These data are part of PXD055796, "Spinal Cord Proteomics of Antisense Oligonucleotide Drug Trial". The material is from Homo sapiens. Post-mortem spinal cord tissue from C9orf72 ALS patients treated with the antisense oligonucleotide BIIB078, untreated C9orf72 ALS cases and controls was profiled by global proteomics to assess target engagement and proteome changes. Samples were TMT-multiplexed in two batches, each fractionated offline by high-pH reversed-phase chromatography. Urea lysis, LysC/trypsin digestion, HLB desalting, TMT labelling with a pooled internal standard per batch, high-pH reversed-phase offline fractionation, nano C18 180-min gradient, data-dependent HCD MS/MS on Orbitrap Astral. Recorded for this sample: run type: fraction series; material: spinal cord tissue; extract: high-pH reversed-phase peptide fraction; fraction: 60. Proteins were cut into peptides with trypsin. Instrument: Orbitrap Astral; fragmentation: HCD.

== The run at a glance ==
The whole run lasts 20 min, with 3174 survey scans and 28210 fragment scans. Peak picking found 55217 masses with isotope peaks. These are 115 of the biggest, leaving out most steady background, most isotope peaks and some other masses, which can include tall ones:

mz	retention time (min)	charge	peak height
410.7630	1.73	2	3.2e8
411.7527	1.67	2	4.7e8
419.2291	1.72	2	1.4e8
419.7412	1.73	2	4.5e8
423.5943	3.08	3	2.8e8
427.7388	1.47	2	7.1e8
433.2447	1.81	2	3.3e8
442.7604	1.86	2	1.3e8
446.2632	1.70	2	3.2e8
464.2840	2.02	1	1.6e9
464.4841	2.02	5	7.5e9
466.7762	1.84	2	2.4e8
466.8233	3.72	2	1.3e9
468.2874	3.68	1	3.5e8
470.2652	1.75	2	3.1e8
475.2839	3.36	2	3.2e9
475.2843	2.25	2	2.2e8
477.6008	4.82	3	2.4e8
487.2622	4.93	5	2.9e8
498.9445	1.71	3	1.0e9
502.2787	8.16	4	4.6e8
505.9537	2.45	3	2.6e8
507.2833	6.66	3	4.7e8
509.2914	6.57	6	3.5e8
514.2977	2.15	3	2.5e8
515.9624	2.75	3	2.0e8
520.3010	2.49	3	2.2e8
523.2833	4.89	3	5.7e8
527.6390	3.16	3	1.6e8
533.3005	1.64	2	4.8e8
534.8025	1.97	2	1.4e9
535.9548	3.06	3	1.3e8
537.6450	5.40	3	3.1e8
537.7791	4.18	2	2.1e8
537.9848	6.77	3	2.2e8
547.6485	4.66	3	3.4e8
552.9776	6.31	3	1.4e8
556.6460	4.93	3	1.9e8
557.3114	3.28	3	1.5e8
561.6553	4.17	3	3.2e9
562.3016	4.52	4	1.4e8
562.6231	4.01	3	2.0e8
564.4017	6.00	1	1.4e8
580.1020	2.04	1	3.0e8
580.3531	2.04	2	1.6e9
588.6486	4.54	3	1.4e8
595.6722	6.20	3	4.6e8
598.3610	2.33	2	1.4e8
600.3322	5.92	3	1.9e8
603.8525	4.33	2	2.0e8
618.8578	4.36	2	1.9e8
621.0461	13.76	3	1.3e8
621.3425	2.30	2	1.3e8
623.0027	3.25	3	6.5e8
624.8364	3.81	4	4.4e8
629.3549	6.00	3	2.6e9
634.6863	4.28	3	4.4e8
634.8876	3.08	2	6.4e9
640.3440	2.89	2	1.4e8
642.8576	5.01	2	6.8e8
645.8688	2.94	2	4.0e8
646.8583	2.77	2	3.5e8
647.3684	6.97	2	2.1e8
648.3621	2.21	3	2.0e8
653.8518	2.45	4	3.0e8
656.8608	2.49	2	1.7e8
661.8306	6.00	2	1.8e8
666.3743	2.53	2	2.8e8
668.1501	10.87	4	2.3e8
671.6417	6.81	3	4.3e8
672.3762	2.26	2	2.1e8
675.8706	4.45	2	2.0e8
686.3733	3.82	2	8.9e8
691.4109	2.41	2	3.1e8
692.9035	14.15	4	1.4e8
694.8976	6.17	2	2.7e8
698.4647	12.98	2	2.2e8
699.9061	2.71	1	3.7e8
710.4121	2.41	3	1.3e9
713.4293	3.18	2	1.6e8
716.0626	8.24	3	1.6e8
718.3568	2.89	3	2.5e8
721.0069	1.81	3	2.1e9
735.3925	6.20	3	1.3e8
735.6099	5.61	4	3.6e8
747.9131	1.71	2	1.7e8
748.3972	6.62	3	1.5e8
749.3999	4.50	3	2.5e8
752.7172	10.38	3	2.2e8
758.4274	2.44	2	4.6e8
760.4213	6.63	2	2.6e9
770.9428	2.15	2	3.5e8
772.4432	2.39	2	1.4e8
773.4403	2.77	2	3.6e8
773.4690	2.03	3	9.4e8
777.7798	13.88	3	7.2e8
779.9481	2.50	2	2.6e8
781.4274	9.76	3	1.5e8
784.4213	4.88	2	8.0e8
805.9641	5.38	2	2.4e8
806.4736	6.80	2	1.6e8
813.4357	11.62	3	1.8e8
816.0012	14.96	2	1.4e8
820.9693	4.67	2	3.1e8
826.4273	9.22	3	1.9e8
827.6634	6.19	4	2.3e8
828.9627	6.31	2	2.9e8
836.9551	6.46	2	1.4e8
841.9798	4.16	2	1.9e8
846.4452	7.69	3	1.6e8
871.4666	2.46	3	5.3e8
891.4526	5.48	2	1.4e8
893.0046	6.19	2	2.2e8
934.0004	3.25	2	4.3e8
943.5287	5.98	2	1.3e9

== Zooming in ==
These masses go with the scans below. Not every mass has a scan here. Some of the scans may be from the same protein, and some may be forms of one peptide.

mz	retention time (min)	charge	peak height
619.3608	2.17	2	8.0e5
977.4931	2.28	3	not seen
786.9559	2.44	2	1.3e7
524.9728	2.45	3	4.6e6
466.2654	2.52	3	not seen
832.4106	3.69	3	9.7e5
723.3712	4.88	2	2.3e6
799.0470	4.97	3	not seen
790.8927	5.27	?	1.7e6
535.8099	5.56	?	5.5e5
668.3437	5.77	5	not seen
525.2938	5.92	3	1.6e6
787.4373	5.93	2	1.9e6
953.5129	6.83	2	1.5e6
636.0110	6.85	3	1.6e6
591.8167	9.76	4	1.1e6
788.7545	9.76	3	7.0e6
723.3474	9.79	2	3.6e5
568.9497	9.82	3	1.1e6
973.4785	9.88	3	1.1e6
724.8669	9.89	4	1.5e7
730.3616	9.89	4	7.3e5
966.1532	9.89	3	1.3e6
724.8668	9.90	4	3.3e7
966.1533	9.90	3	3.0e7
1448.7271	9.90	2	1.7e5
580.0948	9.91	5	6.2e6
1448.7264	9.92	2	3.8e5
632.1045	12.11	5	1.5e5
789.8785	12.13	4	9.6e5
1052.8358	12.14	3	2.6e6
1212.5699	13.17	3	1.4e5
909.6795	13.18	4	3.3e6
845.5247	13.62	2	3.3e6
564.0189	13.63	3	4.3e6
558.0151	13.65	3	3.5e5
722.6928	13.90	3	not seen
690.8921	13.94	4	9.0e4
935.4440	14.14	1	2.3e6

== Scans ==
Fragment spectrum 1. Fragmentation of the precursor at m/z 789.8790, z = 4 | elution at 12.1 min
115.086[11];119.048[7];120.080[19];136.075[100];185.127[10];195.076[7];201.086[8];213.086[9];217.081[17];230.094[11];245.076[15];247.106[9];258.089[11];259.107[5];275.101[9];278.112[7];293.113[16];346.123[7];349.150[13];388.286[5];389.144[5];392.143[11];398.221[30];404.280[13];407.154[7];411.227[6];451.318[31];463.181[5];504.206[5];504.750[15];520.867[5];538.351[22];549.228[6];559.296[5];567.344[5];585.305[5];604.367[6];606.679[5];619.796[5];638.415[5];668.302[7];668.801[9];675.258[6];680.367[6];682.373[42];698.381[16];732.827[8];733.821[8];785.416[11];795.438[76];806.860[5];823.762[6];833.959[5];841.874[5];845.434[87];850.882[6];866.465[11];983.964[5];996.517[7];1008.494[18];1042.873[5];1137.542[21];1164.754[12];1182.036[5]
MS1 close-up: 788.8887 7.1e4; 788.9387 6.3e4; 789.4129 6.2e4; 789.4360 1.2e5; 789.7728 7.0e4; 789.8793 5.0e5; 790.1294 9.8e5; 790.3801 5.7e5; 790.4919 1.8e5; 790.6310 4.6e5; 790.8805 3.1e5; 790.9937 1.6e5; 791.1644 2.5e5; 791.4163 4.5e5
Matched peaks:
ion	m/z
Imm-F	120.080
Imm-Y	136.075
int AI	185.127
int AE	201.086
int TD	217.081
int PC[Carbamidomethyl]-CO	230.094
int DE	245.076
int PC[Carbamidomethyl]	258.089
int YE-H2O	275.101
int YN	278.112
int YE	293.113
int ETD	346.123
int YNA	349.150
int EYN-H2O	389.144
int DEF	392.143
y4++	398.221
b1	404.280
int EYN	407.154
y1	451.318
int DEFA	463.181
y2	538.351
b2	567.344
y3-H2O	680.367
b3	682.373
y3	698.381
y4	795.438
b4	845.434
y5	866.465
b5	1008.494
b6	1137.542
Peptide matches:
* [TMTpro]-VYDYYETDEFAIAEYNAPC[Carbamidomethyl]SK[TMTpro] (prob. 0.99)

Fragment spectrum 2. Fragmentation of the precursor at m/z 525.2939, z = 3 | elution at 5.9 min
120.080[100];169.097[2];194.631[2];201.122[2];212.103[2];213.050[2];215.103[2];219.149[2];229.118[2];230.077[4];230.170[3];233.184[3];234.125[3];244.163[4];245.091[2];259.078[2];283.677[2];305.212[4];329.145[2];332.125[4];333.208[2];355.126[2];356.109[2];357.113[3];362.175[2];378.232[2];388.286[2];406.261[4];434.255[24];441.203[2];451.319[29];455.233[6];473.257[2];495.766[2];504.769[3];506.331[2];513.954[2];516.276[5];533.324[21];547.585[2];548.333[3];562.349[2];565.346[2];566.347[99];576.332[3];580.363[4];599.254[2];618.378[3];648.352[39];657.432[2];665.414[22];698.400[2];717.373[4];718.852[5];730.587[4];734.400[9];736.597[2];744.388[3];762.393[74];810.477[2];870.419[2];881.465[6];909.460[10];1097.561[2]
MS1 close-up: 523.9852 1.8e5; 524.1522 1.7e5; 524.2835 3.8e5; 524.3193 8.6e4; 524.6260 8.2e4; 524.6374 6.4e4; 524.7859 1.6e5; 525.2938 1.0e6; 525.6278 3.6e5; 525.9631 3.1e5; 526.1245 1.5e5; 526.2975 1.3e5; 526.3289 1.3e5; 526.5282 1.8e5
Matched peaks:
ion	m/z
Imm-F	120.080
int VD	215.103
int DN	230.077
y2++	283.677
intact tag	305.212
int VDN	329.145
y3++	333.208
a1	406.261
b1	434.255
y1	451.319
b2	533.324
y2-H2O	548.333
y2	566.347
b3	648.352
y3	665.414
a4	734.400
b4-H2O	744.388
b4	762.393
a5	881.465
b5	909.460
Peptide matches:
* [TMTpro]-EVDNFVDK[TMTpro] (prob. 0.99)

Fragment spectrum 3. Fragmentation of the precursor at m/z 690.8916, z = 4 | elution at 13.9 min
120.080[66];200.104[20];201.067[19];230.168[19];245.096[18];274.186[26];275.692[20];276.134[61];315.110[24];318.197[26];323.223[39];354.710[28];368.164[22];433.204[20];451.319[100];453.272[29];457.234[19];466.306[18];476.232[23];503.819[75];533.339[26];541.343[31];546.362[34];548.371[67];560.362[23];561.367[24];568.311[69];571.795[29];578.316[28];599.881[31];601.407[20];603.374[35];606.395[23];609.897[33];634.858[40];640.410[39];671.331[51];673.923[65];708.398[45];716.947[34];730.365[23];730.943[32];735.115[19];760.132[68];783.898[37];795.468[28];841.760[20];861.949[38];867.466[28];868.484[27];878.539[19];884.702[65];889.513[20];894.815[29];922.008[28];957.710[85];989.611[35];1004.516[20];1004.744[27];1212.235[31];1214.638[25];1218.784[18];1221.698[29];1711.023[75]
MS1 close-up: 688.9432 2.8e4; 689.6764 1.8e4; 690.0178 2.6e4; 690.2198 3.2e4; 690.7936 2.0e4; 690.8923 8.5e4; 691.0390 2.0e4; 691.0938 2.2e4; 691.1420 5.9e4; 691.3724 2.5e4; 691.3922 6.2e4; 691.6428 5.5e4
Matched peaks:
ion	m/z
Imm-F	120.080
y3++	354.710
y1	451.319
b6-H2O++	466.306
b7++	503.819
b2	541.343
y2	548.371
b8++	560.362
b9++	609.897
b3	640.410
b10++	673.923
y3	708.398
b11++	730.943
b14++	889.513
b9	1218.784
Peptide matches:
* [TMTpro]-VHVPVLGLVQNMSVFQC[Carbamidomethyl]PK[TMTpro] (prob. 0.99)

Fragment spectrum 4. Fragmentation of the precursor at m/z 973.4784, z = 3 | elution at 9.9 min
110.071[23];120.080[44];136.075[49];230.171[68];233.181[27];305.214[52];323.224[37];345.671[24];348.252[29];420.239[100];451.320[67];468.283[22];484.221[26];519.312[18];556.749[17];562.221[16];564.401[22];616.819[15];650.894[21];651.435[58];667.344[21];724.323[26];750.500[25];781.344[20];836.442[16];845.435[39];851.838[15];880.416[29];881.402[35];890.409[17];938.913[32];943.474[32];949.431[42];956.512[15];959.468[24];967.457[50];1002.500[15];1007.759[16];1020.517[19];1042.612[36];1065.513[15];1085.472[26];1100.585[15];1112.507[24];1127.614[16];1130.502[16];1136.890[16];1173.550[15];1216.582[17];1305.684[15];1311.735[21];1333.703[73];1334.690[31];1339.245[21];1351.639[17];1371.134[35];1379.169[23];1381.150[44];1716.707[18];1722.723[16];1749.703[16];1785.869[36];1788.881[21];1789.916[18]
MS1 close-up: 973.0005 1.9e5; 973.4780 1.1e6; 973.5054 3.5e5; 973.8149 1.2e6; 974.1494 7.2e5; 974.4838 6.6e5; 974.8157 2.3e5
Matched peaks:
ion	m/z
Imm-Y	136.075
intact tag	305.214
b1	420.239
y1	451.320
y2	564.401
y3	651.435
b4	724.323
y4	750.500
b5	781.344
y12-H2O++	836.442
y12++	845.435
b6	880.416
b7-H2O	949.431
b7	967.457
y6	1042.612
b8-H2O	1112.507
b8	1130.502
y9	1311.735
Peptide matches:
* [TMTpro]-DGSC[Carbamidomethyl]GVSYVVQEPGDYEVSIK[TMTpro] + a sodium ion in place of a proton (+21.982 Da) (site open) (prob. 0.90)

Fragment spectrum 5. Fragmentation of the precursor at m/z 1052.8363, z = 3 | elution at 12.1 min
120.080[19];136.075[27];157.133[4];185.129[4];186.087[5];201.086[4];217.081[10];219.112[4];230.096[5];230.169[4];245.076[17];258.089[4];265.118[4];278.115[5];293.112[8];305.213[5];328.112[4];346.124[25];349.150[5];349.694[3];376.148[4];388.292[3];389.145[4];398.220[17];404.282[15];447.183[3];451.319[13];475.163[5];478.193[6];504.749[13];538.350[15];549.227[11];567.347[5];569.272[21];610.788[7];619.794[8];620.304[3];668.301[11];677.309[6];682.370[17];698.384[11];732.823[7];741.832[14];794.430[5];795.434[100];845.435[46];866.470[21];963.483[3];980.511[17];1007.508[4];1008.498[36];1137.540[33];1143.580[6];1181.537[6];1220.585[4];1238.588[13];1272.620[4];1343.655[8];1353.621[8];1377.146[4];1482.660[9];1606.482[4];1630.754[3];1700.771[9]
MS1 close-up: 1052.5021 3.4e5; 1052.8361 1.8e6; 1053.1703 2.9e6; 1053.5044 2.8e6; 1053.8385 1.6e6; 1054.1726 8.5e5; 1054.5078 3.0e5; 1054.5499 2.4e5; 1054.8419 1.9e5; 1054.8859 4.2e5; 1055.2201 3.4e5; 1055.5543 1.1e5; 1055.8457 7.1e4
Same neutral mass as scan 1, at another charge and at about the same time. The peaks in common include that scan's b5, b6, y1, y2, y3, y4, y4++ and y5.
Matched peaks:
ion	m/z
Imm-F	120.080
Imm-Y	136.075
int AI-CO	157.133
int AI	185.129
int NA	186.087
int AE	201.086
int TD	217.081
int FA	219.112
int PC[Carbamidomethyl]-CO	230.096
int DE	245.076
int PC[Carbamidomethyl]	258.089
int YE-CO	265.118
int YN	278.115
int YE	293.112
intact tag	305.213
int ETD-H2O	328.112
int ETD	346.124
int YNA	349.150
y3++	349.694
y4++	398.220
b1	404.282
y1	451.319
int ETDE	475.163
int AEYN	478.193
y2	538.350
b2	567.347
b3	682.370
y3	698.384
y4	795.434
b4	845.435
y5	866.470
y6-NH3	963.483
y6	980.511
b5	1008.498
b6	1137.540
y7	1143.580
b7-H2O	1220.585
b7	1238.588
y8	1272.620
y9	1343.655
b8	1353.621
b9	1482.660
b11	1700.771
Peptide matches:
* [TMTpro]-VYDYYETDEFAIAEYNAPC[Carbamidomethyl]SK[TMTpro] (prob. 0.99)

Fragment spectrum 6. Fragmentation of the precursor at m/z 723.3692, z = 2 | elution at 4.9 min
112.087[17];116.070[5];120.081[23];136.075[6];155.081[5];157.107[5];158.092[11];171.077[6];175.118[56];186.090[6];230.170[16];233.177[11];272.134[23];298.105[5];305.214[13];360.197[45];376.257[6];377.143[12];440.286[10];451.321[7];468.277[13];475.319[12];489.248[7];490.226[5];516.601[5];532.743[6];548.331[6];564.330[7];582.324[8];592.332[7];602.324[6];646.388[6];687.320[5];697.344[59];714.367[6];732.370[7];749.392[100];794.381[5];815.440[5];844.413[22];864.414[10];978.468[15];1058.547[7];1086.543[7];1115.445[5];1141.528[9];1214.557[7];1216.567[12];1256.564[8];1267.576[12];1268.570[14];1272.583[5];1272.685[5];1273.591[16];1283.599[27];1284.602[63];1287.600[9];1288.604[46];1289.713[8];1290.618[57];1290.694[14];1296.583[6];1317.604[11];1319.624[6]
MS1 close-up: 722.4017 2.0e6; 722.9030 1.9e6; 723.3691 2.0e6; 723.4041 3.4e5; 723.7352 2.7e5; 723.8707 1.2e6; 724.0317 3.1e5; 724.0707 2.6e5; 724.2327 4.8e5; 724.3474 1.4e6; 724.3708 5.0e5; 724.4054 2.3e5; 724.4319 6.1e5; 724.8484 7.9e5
Matched peaks:
ion	m/z
Imm-R-NH3	112.087
Imm-F	120.081
Imm-Y	136.075
y1-H2O	157.107
y1-NH3	158.092
y1	175.118
y2-NH3	272.134
intact tag	305.214
y3	360.197
int NDF	377.143
a1	440.286
b1	468.277
y4	489.248
int NDFI	490.226
b2	582.324
y5	602.324
b3	697.344
precursor-H2O++	714.367
y6-NH3	732.370
y6	749.392
b4	844.413
y7	864.414
y8	978.468
a6	1058.547
b6	1086.543
Peptide matches:
* [TMTpro]-YNDFIEANR (prob. 0.99)

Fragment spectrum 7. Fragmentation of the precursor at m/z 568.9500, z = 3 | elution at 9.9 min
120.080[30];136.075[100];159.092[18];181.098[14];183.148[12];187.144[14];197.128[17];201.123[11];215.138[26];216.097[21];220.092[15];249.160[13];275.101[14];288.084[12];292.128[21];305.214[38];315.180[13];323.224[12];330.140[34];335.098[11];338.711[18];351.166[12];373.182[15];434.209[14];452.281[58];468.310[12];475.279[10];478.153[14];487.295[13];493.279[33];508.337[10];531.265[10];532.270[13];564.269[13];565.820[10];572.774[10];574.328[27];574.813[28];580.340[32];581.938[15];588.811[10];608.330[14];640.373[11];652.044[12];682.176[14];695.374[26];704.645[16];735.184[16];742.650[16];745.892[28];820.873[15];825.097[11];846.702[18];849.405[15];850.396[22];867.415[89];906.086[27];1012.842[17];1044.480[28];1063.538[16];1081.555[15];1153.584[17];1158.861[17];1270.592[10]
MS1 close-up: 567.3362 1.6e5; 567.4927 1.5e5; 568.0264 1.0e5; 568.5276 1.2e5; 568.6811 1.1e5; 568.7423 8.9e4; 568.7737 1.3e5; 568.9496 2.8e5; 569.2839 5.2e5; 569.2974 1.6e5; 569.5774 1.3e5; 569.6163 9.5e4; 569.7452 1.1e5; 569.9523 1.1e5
Matched peaks:
ion	m/z
Imm-F	120.080
Imm-Y	136.075
y2	220.092
int DGD	288.084
intact tag	305.214
y3-H2O	330.140
b1	452.281
b2	580.340
b3	695.374
b5-H2O	849.405
b5-NH3	850.396
b5	867.415
b7-H2O	1063.538
b7	1081.555
Peptide matches:
* [TMTpro]-FQDGDLTLYQSN (prob. 0.99)

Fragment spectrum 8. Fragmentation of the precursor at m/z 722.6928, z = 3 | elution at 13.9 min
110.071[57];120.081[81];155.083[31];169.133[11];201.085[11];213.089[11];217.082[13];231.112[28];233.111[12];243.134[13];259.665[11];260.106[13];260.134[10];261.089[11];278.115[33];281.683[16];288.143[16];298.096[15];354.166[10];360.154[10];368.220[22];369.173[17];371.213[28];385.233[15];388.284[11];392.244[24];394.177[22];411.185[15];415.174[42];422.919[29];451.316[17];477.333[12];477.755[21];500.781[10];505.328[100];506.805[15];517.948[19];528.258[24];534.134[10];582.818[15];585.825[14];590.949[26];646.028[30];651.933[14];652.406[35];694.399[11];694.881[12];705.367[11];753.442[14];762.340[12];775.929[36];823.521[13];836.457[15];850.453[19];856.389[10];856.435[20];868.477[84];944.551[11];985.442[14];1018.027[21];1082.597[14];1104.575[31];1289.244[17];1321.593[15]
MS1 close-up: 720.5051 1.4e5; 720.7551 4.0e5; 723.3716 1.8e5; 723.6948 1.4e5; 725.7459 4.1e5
Matched peaks:
ion	m/z
Imm-H	110.071
Imm-F	120.081
y2-H2O	260.106
y2	278.115
b1	392.244
y3	415.174
a2	477.333
b2	505.328
y4	528.258
b4	753.442
b5-H2O	850.453
y7	856.389
b5	868.477
y8	985.442
Peptide matches:
* [TMTpro]-SLFTDLEAENDVLHC[Carbamidomethyl]V (prob. 0.99)

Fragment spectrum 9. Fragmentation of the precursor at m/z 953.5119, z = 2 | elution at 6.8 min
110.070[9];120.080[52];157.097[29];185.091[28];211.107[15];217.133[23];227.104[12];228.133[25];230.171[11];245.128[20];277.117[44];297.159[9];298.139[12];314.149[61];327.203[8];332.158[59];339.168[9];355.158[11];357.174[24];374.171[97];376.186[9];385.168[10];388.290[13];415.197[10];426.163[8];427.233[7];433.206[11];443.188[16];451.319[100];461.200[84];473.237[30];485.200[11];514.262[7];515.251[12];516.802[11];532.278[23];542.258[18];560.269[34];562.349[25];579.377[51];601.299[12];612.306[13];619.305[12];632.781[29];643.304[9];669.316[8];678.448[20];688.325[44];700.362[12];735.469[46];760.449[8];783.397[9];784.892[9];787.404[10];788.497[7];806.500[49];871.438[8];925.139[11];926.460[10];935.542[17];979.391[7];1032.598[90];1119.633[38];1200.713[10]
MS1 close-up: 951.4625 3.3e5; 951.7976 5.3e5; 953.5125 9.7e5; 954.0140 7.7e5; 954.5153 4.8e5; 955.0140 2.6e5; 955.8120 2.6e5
Matched peaks:
ion	m/z
Imm-F	120.080
a2	157.097
b2	185.091
int PF-CO	217.133
int PE	227.104
int VQ	228.133
int PF	245.128
int FE	277.117
int PEA	298.139
b3-H2O	314.149
int VQV	327.203
b3	332.158
int PEAG	355.158
int EVQ	357.174
int PFE	374.171
int FEV	376.186
int SPEA	385.168
a4	433.206
b4-H2O	443.188
y1	451.319
b4	461.200
int PFEV	473.237
y7++	516.802
a5	532.278
b5-H2O	542.258
b5	560.269
y2-NH3	562.349
y2	579.377
int PFEVQ	601.299
y3	678.448
b6	688.325
int PFEVQV	700.362
y4	735.469
b7	787.404
y5	806.500
y6	935.542
y7	1032.598
y8	1119.633
Peptide matches:
* SPFEVQVSPEAGVQK[TMTpro] (prob. 0.99)

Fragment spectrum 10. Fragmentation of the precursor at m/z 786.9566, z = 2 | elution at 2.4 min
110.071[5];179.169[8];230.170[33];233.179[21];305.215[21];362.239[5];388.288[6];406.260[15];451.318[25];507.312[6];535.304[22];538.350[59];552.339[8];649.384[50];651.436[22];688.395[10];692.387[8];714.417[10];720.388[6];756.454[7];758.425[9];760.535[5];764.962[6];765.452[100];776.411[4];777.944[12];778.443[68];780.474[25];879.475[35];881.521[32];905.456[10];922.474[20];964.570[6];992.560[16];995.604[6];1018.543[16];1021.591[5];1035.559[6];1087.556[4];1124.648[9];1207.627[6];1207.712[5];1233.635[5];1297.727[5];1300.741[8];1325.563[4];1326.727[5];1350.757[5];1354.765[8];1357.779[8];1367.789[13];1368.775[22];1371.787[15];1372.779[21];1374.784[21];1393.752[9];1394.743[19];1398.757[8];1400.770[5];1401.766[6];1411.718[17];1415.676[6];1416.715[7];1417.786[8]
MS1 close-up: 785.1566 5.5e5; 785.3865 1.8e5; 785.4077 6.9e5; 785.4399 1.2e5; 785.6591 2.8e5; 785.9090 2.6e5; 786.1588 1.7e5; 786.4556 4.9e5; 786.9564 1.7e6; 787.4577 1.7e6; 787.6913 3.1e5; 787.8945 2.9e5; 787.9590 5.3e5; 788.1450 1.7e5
Matched peaks:
ion	m/z
intact tag	305.215
b1	406.260
y1	451.318
a2	507.312
b2	535.304
y2	538.350
y3	651.436
b3	692.387
b4-NH3	776.411
precursor-H2O++	777.944
precursor-NH3++	778.443
y4	780.474
y5	881.521
b5-NH3	905.456
b5	922.474
b6	1035.559
Peptide matches:
* [TMTpro]-TER[Deamidated]TEISK[TMTpro] (prob. 0.90)

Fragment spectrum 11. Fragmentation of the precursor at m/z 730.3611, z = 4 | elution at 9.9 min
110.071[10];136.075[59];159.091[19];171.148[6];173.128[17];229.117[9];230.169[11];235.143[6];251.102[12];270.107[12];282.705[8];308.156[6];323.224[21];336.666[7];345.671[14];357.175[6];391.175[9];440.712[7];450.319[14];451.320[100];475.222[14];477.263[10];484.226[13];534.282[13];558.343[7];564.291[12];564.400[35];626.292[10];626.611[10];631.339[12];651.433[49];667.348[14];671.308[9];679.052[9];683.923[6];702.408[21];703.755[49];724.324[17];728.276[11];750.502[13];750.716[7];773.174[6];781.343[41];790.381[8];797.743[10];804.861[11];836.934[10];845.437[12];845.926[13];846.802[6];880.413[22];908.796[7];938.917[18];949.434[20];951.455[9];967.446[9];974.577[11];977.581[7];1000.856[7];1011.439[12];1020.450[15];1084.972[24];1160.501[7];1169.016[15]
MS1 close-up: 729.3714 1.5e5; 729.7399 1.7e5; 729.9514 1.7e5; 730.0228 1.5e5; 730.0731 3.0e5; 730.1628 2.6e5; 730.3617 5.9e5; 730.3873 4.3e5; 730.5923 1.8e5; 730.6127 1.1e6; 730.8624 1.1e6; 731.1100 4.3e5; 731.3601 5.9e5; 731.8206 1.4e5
Same neutral mass as scan 4, at another charge and at about the same time. A modification may sit on another residue here, which would move the fragments between the two sites. Recurring here: scan 4's b5, b6, b7, y1, y2, y3, y4 and y12++.
Matched peaks:
ion	m/z
Imm-Y	136.075
int EV	229.117
int SY	251.102
y2++	282.705
int VQE	357.175
y1	451.320
b2	477.263
b3	564.291
y2	564.400
y3	651.433
y9++	667.348
b4	724.324
y4	750.502
b5	781.343
y12++	845.437
b6	880.413
b7-H2O	949.434
b7	967.446
Peptide matches:
* [TMTpro]-DGSC[Carbamidomethyl]GVSYVVQEPGDYEVSIK[TMTpro], carrying a sodium ion in place of a proton (+21.982 Da) at an undetermined site (prob. 0.90)

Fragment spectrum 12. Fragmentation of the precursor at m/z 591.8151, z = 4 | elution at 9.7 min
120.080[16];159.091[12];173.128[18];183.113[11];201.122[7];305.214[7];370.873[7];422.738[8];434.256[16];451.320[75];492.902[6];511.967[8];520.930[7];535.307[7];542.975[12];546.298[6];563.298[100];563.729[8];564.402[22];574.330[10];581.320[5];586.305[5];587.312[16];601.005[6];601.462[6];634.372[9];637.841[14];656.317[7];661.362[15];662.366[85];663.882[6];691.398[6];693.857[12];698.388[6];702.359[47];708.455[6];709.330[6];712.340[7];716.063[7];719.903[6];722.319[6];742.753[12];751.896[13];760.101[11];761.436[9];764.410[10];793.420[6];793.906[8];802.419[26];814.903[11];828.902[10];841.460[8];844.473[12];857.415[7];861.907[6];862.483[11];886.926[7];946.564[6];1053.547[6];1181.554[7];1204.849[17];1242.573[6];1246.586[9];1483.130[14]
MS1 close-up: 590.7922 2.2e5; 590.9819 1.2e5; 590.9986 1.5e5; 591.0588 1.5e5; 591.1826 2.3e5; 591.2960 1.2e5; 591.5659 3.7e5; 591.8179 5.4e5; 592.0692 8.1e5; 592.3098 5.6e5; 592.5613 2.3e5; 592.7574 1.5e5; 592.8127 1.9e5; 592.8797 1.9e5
Matched peaks:
ion	m/z
Imm-W	159.091
int VT-CO	173.128
int VT-H2O	183.113
int VT	201.122
intact tag	305.214
b1	434.256
y1	451.320
a2	535.307
b2	563.298
y2	564.402
y7++	587.312
a3	634.372
y8++	637.841
b3	662.366
y9++	702.359
y4	708.455
y10++	751.896
b4	761.436
y11-NH3++	793.906
y11++	802.419
b5-H2O	844.473
b5	862.483
Peptide matches:
* [TMTpro]-EEVVTVETWQEGSLK[TMTpro] plus a sodium ion in place of a proton (+21.982 Da), site not determined (prob. 0.90)

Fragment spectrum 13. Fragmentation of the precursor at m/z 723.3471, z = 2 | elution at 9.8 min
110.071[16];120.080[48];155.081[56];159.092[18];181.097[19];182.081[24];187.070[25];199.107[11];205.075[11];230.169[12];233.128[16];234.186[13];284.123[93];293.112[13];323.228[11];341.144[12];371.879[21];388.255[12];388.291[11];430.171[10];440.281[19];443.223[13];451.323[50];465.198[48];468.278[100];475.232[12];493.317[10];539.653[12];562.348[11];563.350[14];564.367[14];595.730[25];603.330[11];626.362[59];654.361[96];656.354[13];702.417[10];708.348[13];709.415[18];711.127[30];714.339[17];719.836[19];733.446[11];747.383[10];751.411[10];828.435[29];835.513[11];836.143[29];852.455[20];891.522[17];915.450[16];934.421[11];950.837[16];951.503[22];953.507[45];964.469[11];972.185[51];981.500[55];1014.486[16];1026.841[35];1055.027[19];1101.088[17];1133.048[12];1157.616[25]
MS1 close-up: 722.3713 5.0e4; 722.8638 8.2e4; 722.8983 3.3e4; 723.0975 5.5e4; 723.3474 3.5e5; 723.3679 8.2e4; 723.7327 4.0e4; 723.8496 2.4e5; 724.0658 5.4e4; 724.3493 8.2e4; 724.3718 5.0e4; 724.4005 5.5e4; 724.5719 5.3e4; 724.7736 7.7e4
Matched peaks:
ion	m/z
Imm-W	159.092
y1	182.081
int EPG	284.123
y2-H2O	293.112
a1	440.281
y4	465.198
b1	468.278
a2	626.362
b2	654.361
precursor-H2O++	714.339
b3	751.411
b4	852.455
a5	953.507
b5	981.500
Peptide matches:
* [TMTpro]-YWPTEPGEY (prob. 0.99)

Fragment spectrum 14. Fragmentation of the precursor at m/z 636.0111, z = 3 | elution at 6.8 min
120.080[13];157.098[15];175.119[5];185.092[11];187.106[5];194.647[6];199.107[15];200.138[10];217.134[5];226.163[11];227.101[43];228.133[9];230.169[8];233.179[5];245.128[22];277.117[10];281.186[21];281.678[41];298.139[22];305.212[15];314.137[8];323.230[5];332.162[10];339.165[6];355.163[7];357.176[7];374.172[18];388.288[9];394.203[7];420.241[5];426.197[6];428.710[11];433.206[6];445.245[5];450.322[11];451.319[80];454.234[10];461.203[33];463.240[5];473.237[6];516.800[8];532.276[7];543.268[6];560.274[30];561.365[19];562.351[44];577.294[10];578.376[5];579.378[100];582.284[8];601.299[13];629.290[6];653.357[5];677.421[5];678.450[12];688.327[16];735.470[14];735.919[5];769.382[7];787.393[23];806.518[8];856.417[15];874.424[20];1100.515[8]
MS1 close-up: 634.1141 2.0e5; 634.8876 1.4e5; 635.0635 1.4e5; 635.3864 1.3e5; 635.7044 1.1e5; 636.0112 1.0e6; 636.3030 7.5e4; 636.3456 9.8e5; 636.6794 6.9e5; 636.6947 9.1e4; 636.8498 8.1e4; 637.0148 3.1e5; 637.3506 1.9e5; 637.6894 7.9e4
Same neutral mass as scan 9, at another charge and at about the same time. The peaks in common include scan 9's b6, b7, y1, y2, y3, y4, y5 and y7++.
Matched peaks:
ion	m/z
Imm-F	120.080
a2	157.098
b2	185.092
int VS	187.106
int PE-CO	199.107
int VQ-CO	200.138
int PF-CO	217.134
y1++	226.163
int PE	227.101
int VQ	228.133
int PF	245.128
int FE	277.117
y2-NH3++	281.678
int PEA	298.139
intact tag	305.212
int SPE	314.137
b3	332.162
int EVQ-H2O	339.165
int PEAG	355.163
int EVQ	357.176
int PFE	374.172
a4	433.206
y1	451.319
b4	461.203
int PFEV	473.237
y7++	516.800
a5	532.276
b5	560.274
y2-H2O	561.365
y2-NH3	562.351
y2	579.378
int PEAGVQ	582.284
int PFEVQ	601.299
y3	678.450
b6	688.327
y4	735.470
b7-H2O	769.382
b7	787.393
y5	806.518
b8-H2O	856.417
b8	874.424
b10	1100.515
Peptide matches:
* SPFEVQVSPEAGVQK[TMTpro] (prob. 0.99)

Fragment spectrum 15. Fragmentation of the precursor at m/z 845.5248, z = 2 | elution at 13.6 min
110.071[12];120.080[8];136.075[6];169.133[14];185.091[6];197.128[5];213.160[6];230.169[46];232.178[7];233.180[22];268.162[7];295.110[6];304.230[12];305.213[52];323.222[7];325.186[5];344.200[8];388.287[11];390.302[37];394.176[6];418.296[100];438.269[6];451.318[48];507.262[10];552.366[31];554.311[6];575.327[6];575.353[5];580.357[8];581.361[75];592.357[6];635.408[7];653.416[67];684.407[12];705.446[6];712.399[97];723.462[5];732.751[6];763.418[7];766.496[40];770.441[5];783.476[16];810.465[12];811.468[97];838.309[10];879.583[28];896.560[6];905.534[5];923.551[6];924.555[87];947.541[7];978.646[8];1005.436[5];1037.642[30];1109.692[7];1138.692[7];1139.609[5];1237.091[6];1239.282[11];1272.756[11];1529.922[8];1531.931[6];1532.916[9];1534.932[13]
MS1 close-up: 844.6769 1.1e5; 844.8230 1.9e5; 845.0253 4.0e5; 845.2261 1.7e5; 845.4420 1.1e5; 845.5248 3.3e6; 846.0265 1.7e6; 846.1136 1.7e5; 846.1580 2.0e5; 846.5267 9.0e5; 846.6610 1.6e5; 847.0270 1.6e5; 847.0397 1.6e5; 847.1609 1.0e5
Matched peaks:
ion	m/z
Imm-Y	136.075
int VL	213.160
int YM	295.110
intact tag	305.213
int MVL	344.200
a1	390.302
int YMV	394.176
b1	418.296
y1	451.318
int YMVL	507.262
y2	552.366
b2	581.361
y3-H2O	635.408
y3	653.416
a3	684.407
b3	712.399
y4	766.496
a4	783.476
b4	811.468
y5	879.583
a5	896.560
b5	924.555
y6	978.646
b6	1037.642
y7	1109.692
b7	1138.692
y8	1272.756
Peptide matches:
* [TMTpro]-LYMVLITTK[TMTpro] (prob. 0.99)

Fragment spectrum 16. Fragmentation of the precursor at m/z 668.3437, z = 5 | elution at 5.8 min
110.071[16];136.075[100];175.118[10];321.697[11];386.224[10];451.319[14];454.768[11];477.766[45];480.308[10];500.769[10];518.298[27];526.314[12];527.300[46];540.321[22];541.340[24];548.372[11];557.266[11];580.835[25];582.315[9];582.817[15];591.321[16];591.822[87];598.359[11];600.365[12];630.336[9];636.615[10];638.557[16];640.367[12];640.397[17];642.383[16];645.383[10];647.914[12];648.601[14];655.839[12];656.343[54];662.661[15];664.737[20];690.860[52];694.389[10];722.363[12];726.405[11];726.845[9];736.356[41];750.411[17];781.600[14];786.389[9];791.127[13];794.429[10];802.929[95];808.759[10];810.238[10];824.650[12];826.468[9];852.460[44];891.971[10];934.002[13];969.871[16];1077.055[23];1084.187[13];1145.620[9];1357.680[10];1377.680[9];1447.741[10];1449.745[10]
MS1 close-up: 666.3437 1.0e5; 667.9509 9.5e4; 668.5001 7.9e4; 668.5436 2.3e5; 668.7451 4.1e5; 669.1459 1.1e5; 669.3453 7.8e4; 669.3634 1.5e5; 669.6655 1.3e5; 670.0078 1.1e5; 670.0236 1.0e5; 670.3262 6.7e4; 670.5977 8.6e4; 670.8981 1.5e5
Matched peaks:
ion	m/z
Imm-H	110.071
Imm-Y	136.075
y1	175.118
b3++	321.697
b7++	477.766
b8-H2O++	518.298
y4	526.314
b8++	527.300
b2	541.340
y7++	580.835
b9-H2O++	582.817
b9++	591.822
b3	642.383
b10++	656.343
precursor-H2O^5	664.737
b11++	736.356
y10-H2O++	750.411
y11++	802.929
b5	826.468
y12++	852.460
y13++	934.002
Peptide matches:
* [TMTpro]-VHTPSGAVEEC[Carbamidomethyl]YVSELDSDK[TMTpro]HTIR (prob. 0.99)

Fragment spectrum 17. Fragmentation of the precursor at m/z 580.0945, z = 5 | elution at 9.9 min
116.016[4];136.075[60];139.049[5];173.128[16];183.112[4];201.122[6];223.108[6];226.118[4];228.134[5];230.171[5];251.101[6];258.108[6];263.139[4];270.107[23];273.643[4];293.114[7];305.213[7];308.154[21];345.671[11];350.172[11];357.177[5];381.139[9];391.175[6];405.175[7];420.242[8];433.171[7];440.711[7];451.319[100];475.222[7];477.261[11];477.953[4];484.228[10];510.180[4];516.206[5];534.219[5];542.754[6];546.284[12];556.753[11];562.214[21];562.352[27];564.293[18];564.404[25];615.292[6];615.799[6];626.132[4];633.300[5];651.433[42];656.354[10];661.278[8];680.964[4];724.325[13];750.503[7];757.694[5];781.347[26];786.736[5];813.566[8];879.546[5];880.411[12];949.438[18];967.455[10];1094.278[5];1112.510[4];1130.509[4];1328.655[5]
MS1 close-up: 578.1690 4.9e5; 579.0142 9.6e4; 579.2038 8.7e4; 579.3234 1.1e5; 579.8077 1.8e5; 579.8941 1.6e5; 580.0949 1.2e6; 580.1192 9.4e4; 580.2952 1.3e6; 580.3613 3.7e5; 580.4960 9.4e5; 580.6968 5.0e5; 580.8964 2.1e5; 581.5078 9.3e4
Against scan 4, the neutral mass is about 21.98 Da lighter. The peaks in common include scan 4's b5, b6, b7, b8, y1, y2, y3 and y4.
Matched peaks:
ion	m/z
Imm-Y	136.075
int SI-CO	173.128
int SI-H2O	183.112
int SI	201.122
int SY-CO	223.108
int VQ	228.134
int SY	251.101
int QE	258.108
int YV	263.139
int PGD	270.107
int YE	293.114
intact tag	305.213
int VSY	350.172
int VQE	357.177
b1	420.242
int PGDY	433.171
y1	451.319
b2	477.261
b3-H2O	546.284
int PGDYE	562.214
b3	564.293
y2	564.404
y3	651.433
y9++	656.354
int PGDYEV	661.278
b4	724.325
y4	750.503
b5	781.347
y5	879.546
b6	880.411
b7-H2O	949.438
b7	967.455
b8-H2O	1112.510
b8	1130.509
b10	1328.655
Peptide matches:
* [TMTpro]-DGSC[Carbamidomethyl]GVSYVVQEPGDYEVSIK[TMTpro] (prob. 0.99)

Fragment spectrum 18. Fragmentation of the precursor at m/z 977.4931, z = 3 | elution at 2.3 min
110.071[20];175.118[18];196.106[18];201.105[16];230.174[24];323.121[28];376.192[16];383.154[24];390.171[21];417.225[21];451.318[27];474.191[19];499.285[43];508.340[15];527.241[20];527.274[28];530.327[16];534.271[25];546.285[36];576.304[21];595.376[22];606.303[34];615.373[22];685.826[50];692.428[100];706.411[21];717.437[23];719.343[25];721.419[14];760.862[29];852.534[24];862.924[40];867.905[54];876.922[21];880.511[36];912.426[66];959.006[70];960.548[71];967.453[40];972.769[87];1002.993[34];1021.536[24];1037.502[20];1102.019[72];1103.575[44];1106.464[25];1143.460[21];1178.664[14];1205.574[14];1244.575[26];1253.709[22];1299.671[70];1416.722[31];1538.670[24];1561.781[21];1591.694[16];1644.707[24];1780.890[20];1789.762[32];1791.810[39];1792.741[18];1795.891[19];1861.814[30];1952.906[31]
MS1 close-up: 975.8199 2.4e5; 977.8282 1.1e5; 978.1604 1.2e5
Matched peaks:
ion	m/z
y1	451.318
y2	508.340
y3	595.376
y4	692.428
b3	717.437
b11++	760.862
b13-H2O++	867.905
b13++	876.922
y6	880.511
b14++	912.426
b15-H2O++	967.453
b7	1103.575
y9	1178.664
Peptide matches:
* [TMTpro]-RQQEGEASSQDMTAQVTSPSGK[TMTpro] (prob. 0.90)

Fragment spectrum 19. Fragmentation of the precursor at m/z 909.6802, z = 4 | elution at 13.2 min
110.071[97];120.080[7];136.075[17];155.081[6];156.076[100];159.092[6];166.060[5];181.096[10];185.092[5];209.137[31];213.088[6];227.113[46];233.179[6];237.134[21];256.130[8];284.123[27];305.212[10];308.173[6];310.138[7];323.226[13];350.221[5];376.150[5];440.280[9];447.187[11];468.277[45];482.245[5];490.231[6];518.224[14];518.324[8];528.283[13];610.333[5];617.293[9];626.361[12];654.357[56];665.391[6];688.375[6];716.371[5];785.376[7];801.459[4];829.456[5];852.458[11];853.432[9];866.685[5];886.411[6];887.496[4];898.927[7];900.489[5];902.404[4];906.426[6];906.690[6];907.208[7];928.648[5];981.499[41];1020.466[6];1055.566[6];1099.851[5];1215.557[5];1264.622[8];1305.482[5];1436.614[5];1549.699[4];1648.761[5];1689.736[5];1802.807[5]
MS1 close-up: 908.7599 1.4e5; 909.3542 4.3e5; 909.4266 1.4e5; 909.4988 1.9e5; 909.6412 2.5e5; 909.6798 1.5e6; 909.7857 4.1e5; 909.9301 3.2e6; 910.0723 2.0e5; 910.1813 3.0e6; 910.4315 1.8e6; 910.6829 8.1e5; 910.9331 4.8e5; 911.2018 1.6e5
Compared with scan 13, this peptide measures about 2190.01 Da heavier. The peaks in common include that scan's b1, b2, b4 and b5.
Matched peaks:
ion	m/z
Imm-H	110.071
Imm-F	120.080
Imm-Y	136.075
int PG	155.081
y1	156.076
Imm-W	159.092
int SP	185.092
int VH-CO	209.137
y2	227.113
int VH	237.134
int EPG	284.123
intact tag	305.212
int AVH	308.173
int HVI	350.221
a1	440.280
int PGEY	447.187
b1	468.277
int PGEYA	518.224
y9++	528.283
int PGEYAV	617.293
a2	626.361
b2	654.357
b4	852.458
b5	981.499
y9	1055.566
b8	1264.622
b25++	1648.761
y15	1802.807
Peptide matches:
* [TMTpro]-YWPTEPGEYAVHVIC[Carbamidomethyl]DDEDIRDSPFIAH (prob. 0.90)

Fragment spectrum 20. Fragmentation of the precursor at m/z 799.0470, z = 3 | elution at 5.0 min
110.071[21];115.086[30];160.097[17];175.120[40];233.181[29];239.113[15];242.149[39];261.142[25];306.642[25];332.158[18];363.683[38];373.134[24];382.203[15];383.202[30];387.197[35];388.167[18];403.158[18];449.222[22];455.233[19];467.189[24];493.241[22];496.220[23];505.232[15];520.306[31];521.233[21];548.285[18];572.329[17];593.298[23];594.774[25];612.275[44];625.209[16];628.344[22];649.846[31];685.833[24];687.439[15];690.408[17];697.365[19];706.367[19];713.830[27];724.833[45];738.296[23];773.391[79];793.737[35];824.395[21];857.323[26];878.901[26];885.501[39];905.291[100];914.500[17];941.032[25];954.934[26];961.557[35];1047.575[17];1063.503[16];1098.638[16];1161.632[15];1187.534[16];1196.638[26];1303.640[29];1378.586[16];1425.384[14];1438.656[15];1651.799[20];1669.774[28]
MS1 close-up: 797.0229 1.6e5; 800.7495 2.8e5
Matched peaks:
ion	m/z
Imm-H	110.071
y1	175.120
y7++	383.202
y10++	594.774
b2	612.275
y6	628.344
y12-H2O++	713.830
b4-CH4SO	773.391
Peptide matches:
* [TMTpro]-M[Oxidation]C[Carbamidomethyl]PQLQQYEMHGPEGLR at M+1 (prob. 0.35)
* something unlisted (prob. 0.65)

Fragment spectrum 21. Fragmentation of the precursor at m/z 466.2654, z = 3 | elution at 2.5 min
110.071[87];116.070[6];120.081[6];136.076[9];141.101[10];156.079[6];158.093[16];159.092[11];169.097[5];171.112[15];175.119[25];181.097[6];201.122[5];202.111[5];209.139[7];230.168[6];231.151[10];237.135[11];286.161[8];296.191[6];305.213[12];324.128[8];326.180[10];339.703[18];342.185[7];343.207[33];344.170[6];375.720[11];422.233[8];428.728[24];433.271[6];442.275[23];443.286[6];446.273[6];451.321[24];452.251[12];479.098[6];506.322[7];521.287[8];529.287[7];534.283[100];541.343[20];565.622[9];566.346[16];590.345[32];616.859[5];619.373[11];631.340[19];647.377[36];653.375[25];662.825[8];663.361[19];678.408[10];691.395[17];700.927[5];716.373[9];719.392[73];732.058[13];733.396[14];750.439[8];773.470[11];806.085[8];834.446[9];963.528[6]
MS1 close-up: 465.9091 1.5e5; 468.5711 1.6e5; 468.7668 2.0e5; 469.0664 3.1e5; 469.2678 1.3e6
Matched peaks:
ion	m/z
Imm-H	110.071
y1-NH3	158.093
y1	175.119
intact tag	305.213
int GEH	324.128
y3-NH3	326.180
y6++	339.703
y3	343.207
b5++	428.728
y4	442.275
y5	541.343
b3	590.345
y6	678.408
a4	691.395
b4	719.392
y9	963.528
Peptide matches:
* [TMTpro]-EVGEHVVS[Dehydrated]VR (prob. 0.90)

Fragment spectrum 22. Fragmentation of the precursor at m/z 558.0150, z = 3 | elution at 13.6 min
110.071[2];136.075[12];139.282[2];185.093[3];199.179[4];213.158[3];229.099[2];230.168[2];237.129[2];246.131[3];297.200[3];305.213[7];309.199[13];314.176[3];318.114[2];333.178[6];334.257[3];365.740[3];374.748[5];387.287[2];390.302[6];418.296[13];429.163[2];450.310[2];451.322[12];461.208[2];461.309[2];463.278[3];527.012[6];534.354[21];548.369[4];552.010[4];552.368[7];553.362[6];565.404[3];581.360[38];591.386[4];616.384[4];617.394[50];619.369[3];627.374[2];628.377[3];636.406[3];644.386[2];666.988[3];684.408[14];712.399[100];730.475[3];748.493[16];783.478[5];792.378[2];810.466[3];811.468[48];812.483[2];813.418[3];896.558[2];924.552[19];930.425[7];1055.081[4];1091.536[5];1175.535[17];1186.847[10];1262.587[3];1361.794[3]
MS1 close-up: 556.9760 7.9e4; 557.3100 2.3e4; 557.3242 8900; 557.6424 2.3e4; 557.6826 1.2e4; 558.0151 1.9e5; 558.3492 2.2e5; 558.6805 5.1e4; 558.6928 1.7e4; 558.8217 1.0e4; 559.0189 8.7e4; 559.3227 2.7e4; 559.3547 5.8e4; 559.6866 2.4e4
Compared with scan 15, this peptide measures about 18.01 Da lighter. The peaks in common include scan 15's b1, b2, b3, b4, b5, y1 and y2. Shifted by that mass: that scan's y4 to 748.493.
Matched peaks:
ion	m/z
Imm-Y	136.075
int T[Dehydrated]T	185.093
int VL	213.158
intact tag	305.213
y3-H2O++	309.199
y4-H2O++	365.740
y4++	374.748
a1	390.302
b1	418.296
y1	451.322
y2-H2O	534.354
precursor-H2O+++	552.010
y2	552.368
a2	553.362
b2	581.360
y3-H2O	617.394
y8-NH3++	619.369
a3	684.408
b3	712.399
y4-H2O	730.475
y4	748.493
a4	783.478
b4	811.468
a5	896.558
b5	924.552
Peptide matches:
* [TMTpro]-LYMVLIT[Dehydrated]TK[TMTpro] (prob. 0.50)
* [TMTpro]-LYMVLITT[Dehydrated]K[TMTpro] (prob. 0.40)

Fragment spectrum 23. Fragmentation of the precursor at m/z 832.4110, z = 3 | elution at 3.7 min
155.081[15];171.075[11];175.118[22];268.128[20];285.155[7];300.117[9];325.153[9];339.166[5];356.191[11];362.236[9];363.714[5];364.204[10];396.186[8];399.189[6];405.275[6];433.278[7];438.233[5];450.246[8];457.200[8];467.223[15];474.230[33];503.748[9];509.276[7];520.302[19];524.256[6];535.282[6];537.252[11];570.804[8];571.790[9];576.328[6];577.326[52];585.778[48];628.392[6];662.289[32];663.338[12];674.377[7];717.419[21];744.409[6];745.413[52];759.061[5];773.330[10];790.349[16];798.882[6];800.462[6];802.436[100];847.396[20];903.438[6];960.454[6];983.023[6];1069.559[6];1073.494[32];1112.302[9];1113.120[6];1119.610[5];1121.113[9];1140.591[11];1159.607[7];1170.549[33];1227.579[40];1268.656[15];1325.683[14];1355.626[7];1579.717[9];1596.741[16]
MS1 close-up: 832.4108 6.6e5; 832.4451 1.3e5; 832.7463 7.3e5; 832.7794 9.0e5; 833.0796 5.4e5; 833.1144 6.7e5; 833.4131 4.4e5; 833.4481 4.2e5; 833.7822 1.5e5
Matched peaks:
ion	m/z
int GP	155.081
int P[Oxidation]G	171.075
y1	175.118
int GPP[Oxidation]	268.128
int P[Oxidation]GE	300.117
int AGPP[Oxidation]	339.166
int GLQG	356.191
b1	362.236
int QGPP[Oxidation]	396.186
a2	405.275
b2	433.278
y4-NH3	457.200
int PP[Oxidation]GAQ	467.223
y4	474.230
b3	520.302
y10++	537.252
b4	577.326
y11++	585.778
y6	662.289
b5	674.377
a6	717.419
b6	745.413
y7-NH3	773.330
y7	790.349
y16++	798.882
b7	802.436
y17++	847.396
y8	903.438
y9	960.454
b10	1069.559
y10	1073.494
b11	1140.591
y11	1170.549
y12	1227.579
b12	1268.656
b13	1325.683
y13	1355.626
y16-NH3	1579.717
y16	1596.741
Peptide matches:
* [TMTpro]-GASGPAGPP[Oxidation]GAQGPP[Oxidation]GLQGMP[Oxidation]GER (prob. 0.75)
* something unlisted (prob. 0.25)

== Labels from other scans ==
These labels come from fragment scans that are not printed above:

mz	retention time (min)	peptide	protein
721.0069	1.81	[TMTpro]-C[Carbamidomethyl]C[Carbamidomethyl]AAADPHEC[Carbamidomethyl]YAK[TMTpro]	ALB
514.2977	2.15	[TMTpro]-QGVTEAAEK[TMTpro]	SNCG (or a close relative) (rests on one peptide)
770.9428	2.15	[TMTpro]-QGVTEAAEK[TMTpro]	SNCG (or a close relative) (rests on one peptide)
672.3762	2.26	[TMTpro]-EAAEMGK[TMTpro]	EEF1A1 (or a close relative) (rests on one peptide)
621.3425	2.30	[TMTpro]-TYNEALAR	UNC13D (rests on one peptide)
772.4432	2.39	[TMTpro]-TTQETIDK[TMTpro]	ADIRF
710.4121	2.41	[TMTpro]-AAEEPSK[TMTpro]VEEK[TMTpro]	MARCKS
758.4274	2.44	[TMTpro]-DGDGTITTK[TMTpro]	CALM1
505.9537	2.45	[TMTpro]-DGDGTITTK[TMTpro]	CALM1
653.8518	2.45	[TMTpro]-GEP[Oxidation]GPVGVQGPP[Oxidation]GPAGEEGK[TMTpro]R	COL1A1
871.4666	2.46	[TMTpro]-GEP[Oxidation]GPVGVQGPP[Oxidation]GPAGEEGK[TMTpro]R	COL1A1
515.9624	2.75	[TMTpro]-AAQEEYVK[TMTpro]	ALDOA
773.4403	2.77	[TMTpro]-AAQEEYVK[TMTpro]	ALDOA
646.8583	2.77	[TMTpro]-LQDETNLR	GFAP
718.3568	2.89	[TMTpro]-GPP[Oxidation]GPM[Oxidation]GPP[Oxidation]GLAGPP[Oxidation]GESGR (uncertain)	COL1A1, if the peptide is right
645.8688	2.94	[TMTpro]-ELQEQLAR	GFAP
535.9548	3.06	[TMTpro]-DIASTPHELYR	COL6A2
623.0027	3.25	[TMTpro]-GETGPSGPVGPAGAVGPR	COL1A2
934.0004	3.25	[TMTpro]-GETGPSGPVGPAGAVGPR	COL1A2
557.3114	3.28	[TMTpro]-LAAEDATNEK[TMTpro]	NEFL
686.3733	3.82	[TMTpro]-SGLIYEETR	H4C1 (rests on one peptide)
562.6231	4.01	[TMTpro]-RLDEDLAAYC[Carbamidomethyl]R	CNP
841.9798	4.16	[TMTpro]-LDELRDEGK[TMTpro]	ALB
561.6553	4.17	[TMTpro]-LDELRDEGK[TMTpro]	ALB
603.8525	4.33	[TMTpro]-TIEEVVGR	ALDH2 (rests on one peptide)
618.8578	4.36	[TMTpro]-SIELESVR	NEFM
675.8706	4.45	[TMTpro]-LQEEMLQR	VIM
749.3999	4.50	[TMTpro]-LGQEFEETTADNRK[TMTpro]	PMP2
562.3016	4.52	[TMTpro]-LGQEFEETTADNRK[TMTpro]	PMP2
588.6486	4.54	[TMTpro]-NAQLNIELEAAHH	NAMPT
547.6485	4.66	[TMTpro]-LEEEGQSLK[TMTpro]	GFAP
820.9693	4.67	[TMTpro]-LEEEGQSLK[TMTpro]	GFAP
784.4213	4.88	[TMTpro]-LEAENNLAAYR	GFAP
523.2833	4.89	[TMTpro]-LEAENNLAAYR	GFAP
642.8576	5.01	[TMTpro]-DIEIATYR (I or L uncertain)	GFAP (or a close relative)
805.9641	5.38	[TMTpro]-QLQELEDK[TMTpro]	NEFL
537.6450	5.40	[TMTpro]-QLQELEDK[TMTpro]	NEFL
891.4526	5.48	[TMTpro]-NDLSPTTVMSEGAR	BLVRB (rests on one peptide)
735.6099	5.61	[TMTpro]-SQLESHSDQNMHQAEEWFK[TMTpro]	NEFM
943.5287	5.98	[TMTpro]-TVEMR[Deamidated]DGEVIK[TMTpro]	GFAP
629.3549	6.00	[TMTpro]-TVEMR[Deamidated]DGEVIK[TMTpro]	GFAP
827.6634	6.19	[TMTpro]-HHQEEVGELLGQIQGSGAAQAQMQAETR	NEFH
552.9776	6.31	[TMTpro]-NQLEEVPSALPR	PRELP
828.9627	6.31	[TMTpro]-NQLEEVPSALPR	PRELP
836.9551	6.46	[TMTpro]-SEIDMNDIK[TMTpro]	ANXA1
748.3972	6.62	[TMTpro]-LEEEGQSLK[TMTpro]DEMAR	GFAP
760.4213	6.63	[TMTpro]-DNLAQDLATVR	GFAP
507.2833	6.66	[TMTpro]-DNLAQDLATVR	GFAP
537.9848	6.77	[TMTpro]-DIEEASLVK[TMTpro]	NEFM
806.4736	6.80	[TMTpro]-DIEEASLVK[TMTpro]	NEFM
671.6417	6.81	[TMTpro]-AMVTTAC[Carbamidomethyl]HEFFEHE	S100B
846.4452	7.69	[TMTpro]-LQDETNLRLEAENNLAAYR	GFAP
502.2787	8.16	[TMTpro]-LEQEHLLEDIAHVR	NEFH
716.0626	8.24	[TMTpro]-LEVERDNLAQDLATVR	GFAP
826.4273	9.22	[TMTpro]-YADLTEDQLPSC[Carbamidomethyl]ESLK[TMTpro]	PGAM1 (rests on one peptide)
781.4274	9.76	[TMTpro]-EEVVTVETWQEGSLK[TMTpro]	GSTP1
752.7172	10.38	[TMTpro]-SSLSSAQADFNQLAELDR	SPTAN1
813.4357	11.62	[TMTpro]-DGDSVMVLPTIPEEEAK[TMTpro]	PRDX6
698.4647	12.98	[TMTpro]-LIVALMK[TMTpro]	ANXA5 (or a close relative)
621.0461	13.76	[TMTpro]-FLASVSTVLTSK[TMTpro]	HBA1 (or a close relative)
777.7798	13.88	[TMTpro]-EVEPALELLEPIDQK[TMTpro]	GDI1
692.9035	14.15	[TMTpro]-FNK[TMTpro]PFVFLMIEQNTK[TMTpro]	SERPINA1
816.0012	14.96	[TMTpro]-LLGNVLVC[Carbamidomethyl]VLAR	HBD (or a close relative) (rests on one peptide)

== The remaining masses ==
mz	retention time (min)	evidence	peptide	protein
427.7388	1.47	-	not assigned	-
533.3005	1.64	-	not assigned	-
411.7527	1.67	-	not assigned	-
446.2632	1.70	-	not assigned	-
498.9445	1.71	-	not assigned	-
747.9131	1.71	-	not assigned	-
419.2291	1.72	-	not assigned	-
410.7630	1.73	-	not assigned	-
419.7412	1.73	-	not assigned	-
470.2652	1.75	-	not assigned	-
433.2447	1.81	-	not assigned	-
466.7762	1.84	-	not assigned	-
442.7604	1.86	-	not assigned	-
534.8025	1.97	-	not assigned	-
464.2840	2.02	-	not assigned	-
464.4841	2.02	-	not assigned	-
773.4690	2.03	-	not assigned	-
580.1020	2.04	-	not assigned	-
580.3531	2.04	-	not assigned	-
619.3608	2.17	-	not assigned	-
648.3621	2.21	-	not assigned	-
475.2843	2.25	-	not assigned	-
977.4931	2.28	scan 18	[TMTpro]-RQQEGEASSQDMTAQVTSPSGK[TMTpro]	FLNC
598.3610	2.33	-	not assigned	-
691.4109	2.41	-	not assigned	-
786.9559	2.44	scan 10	[TMTpro]-TER[Deamidated]TEISK[TMTpro]	FLNC
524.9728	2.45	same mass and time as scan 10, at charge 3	[TMTpro]-TER[Deamidated]TEISK[TMTpro]	FLNC
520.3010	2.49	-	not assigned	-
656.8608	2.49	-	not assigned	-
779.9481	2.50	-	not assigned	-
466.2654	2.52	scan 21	[TMTpro]-EVGEHVVS[Dehydrated]VR	FLNC
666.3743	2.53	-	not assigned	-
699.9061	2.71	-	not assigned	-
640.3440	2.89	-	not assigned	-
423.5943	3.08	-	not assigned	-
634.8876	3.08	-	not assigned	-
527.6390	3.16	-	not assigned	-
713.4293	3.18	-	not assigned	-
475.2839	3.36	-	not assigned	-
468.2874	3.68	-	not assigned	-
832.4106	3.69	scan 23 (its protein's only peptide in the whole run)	[TMTpro]-GASGPAGPP[Oxidation]GAQGPP[Oxidation]GLQGMP[Oxidation]GER (uncertain)	COL2A1, if the peptide is right (rests on one peptide)
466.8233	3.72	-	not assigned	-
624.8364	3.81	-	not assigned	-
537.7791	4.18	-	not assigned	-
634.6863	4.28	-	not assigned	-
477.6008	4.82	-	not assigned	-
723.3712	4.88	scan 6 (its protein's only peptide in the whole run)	[TMTpro]-YNDFIEANR	ARHGAP23 (rests on one peptide)
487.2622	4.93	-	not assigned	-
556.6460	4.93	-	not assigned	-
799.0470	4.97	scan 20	[TMTpro]-M[Oxidation]C[Carbamidomethyl]PQLQQYEMHGPEGLR at M+1 (only a guess)	A2M, if the peptide is right
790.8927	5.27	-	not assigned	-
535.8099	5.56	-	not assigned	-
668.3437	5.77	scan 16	[TMTpro]-VHTPSGAVEEC[Carbamidomethyl]YVSELDSDK[TMTpro]HTIR	FLNC
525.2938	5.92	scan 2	[TMTpro]-EVDNFVDK[TMTpro]	ARCN1
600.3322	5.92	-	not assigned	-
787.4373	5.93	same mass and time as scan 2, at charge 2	[TMTpro]-EVDNFVDK[TMTpro]	ARCN1
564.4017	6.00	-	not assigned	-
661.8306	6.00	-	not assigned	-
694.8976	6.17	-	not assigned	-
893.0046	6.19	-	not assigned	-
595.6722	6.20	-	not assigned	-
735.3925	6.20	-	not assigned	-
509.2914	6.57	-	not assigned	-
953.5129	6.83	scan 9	SPFEVQVSPEAGVQK[TMTpro]	FLNC
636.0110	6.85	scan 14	SPFEVQVSPEAGVQK[TMTpro]	FLNC
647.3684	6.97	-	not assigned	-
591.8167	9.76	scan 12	[TMTpro]-EEVVTVETWQEGSLK[TMTpro] + a sodium ion in place of a proton (+21.982 Da) (site open)	GSTP1
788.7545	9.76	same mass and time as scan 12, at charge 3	[TMTpro]-EEVVTVETWQEGSLK[TMTpro] with a sodium ion in place of a proton (+21.982 Da); the site is not settled	GSTP1
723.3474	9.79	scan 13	[TMTpro]-YWPTEPGEY	FLNC
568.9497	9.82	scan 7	[TMTpro]-FQDGDLTLYQSN	GSTP1
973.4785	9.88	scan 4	[TMTpro]-DGSC[Carbamidomethyl]GVSYVVQEPGDYEVSIK[TMTpro] with a sodium ion in place of a proton (+21.982 Da) (unlocalised)	FLNC
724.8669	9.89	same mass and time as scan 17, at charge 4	[TMTpro]-DGSC[Carbamidomethyl]GVSYVVQEPGDYEVSIK[TMTpro]	FLNC
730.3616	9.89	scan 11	[TMTpro]-DGSC[Carbamidomethyl]GVSYVVQEPGDYEVSIK[TMTpro], carrying a sodium ion in place of a proton (+21.982 Da) at an undetermined site	FLNC
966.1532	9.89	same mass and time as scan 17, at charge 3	[TMTpro]-DGSC[Carbamidomethyl]GVSYVVQEPGDYEVSIK[TMTpro]	FLNC
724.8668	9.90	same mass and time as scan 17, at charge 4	[TMTpro]-DGSC[Carbamidomethyl]GVSYVVQEPGDYEVSIK[TMTpro]	FLNC
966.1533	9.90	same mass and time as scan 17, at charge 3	[TMTpro]-DGSC[Carbamidomethyl]GVSYVVQEPGDYEVSIK[TMTpro]	FLNC
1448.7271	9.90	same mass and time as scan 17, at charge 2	[TMTpro]-DGSC[Carbamidomethyl]GVSYVVQEPGDYEVSIK[TMTpro]	FLNC
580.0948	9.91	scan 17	[TMTpro]-DGSC[Carbamidomethyl]GVSYVVQEPGDYEVSIK[TMTpro]	FLNC
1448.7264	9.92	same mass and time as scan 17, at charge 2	[TMTpro]-DGSC[Carbamidomethyl]GVSYVVQEPGDYEVSIK[TMTpro]	FLNC
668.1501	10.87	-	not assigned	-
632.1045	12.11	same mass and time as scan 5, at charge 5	[TMTpro]-VYDYYETDEFAIAEYNAPC[Carbamidomethyl]SK[TMTpro]	A2M
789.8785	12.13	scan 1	[TMTpro]-VYDYYETDEFAIAEYNAPC[Carbamidomethyl]SK[TMTpro]	A2M
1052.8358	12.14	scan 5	[TMTpro]-VYDYYETDEFAIAEYNAPC[Carbamidomethyl]SK[TMTpro]	A2M
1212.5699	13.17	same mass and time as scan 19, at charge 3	[TMTpro]-YWPTEPGEYAVHVIC[Carbamidomethyl]DDEDIRDSPFIAH	FLNC
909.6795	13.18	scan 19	[TMTpro]-YWPTEPGEYAVHVIC[Carbamidomethyl]DDEDIRDSPFIAH	FLNC
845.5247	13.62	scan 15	[TMTpro]-LYMVLITTK[TMTpro]	ARCN1
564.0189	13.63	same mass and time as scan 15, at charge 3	[TMTpro]-LYMVLITTK[TMTpro]	ARCN1
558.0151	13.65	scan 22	[TMTpro]-LYMVLIT[Dehydrated]TK[TMTpro] (site uncertain)	ARCN1
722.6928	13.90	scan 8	[TMTpro]-SLFTDLEAENDVLHC[Carbamidomethyl]V	A2M
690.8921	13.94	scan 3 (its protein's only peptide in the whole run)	[TMTpro]-VHVPVLGLVQNMSVFQC[Carbamidomethyl]PK[TMTpro]	NUBPL (rests on one peptide)
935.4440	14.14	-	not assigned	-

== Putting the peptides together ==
- Scans 1, 5 and 8: 2 peptides of Alpha-2-macroglobulin (A2M, P01023). These scans cover residues 72-87 and 1449-1469 of its 1474 residues. Scan 20 may belong here too.
- Scans 2, 15 and 22: 2 peptides of Coatomer subunit delta (ARCN1, P48444). These scans cover residues 64-72 and 234-241 of its 511 residues.
- Scans 4, 9, 10, 11, 13, 14, 16, 17, 18, 19 and 21: 8 peptides of Filamin-C (FLNC, Q14315). These scans cover residues 559-573, 630-657, 2009-2018, 2188-2195, 2239-2260, 2366-2386 and 2444-2467 of its 2725 residues.
- Scans 7 and 12: 2 peptides of Glutathione S-transferase P (GSTP1, P09211). These scans cover residues 31-45 and 56-67 of its 210 residues.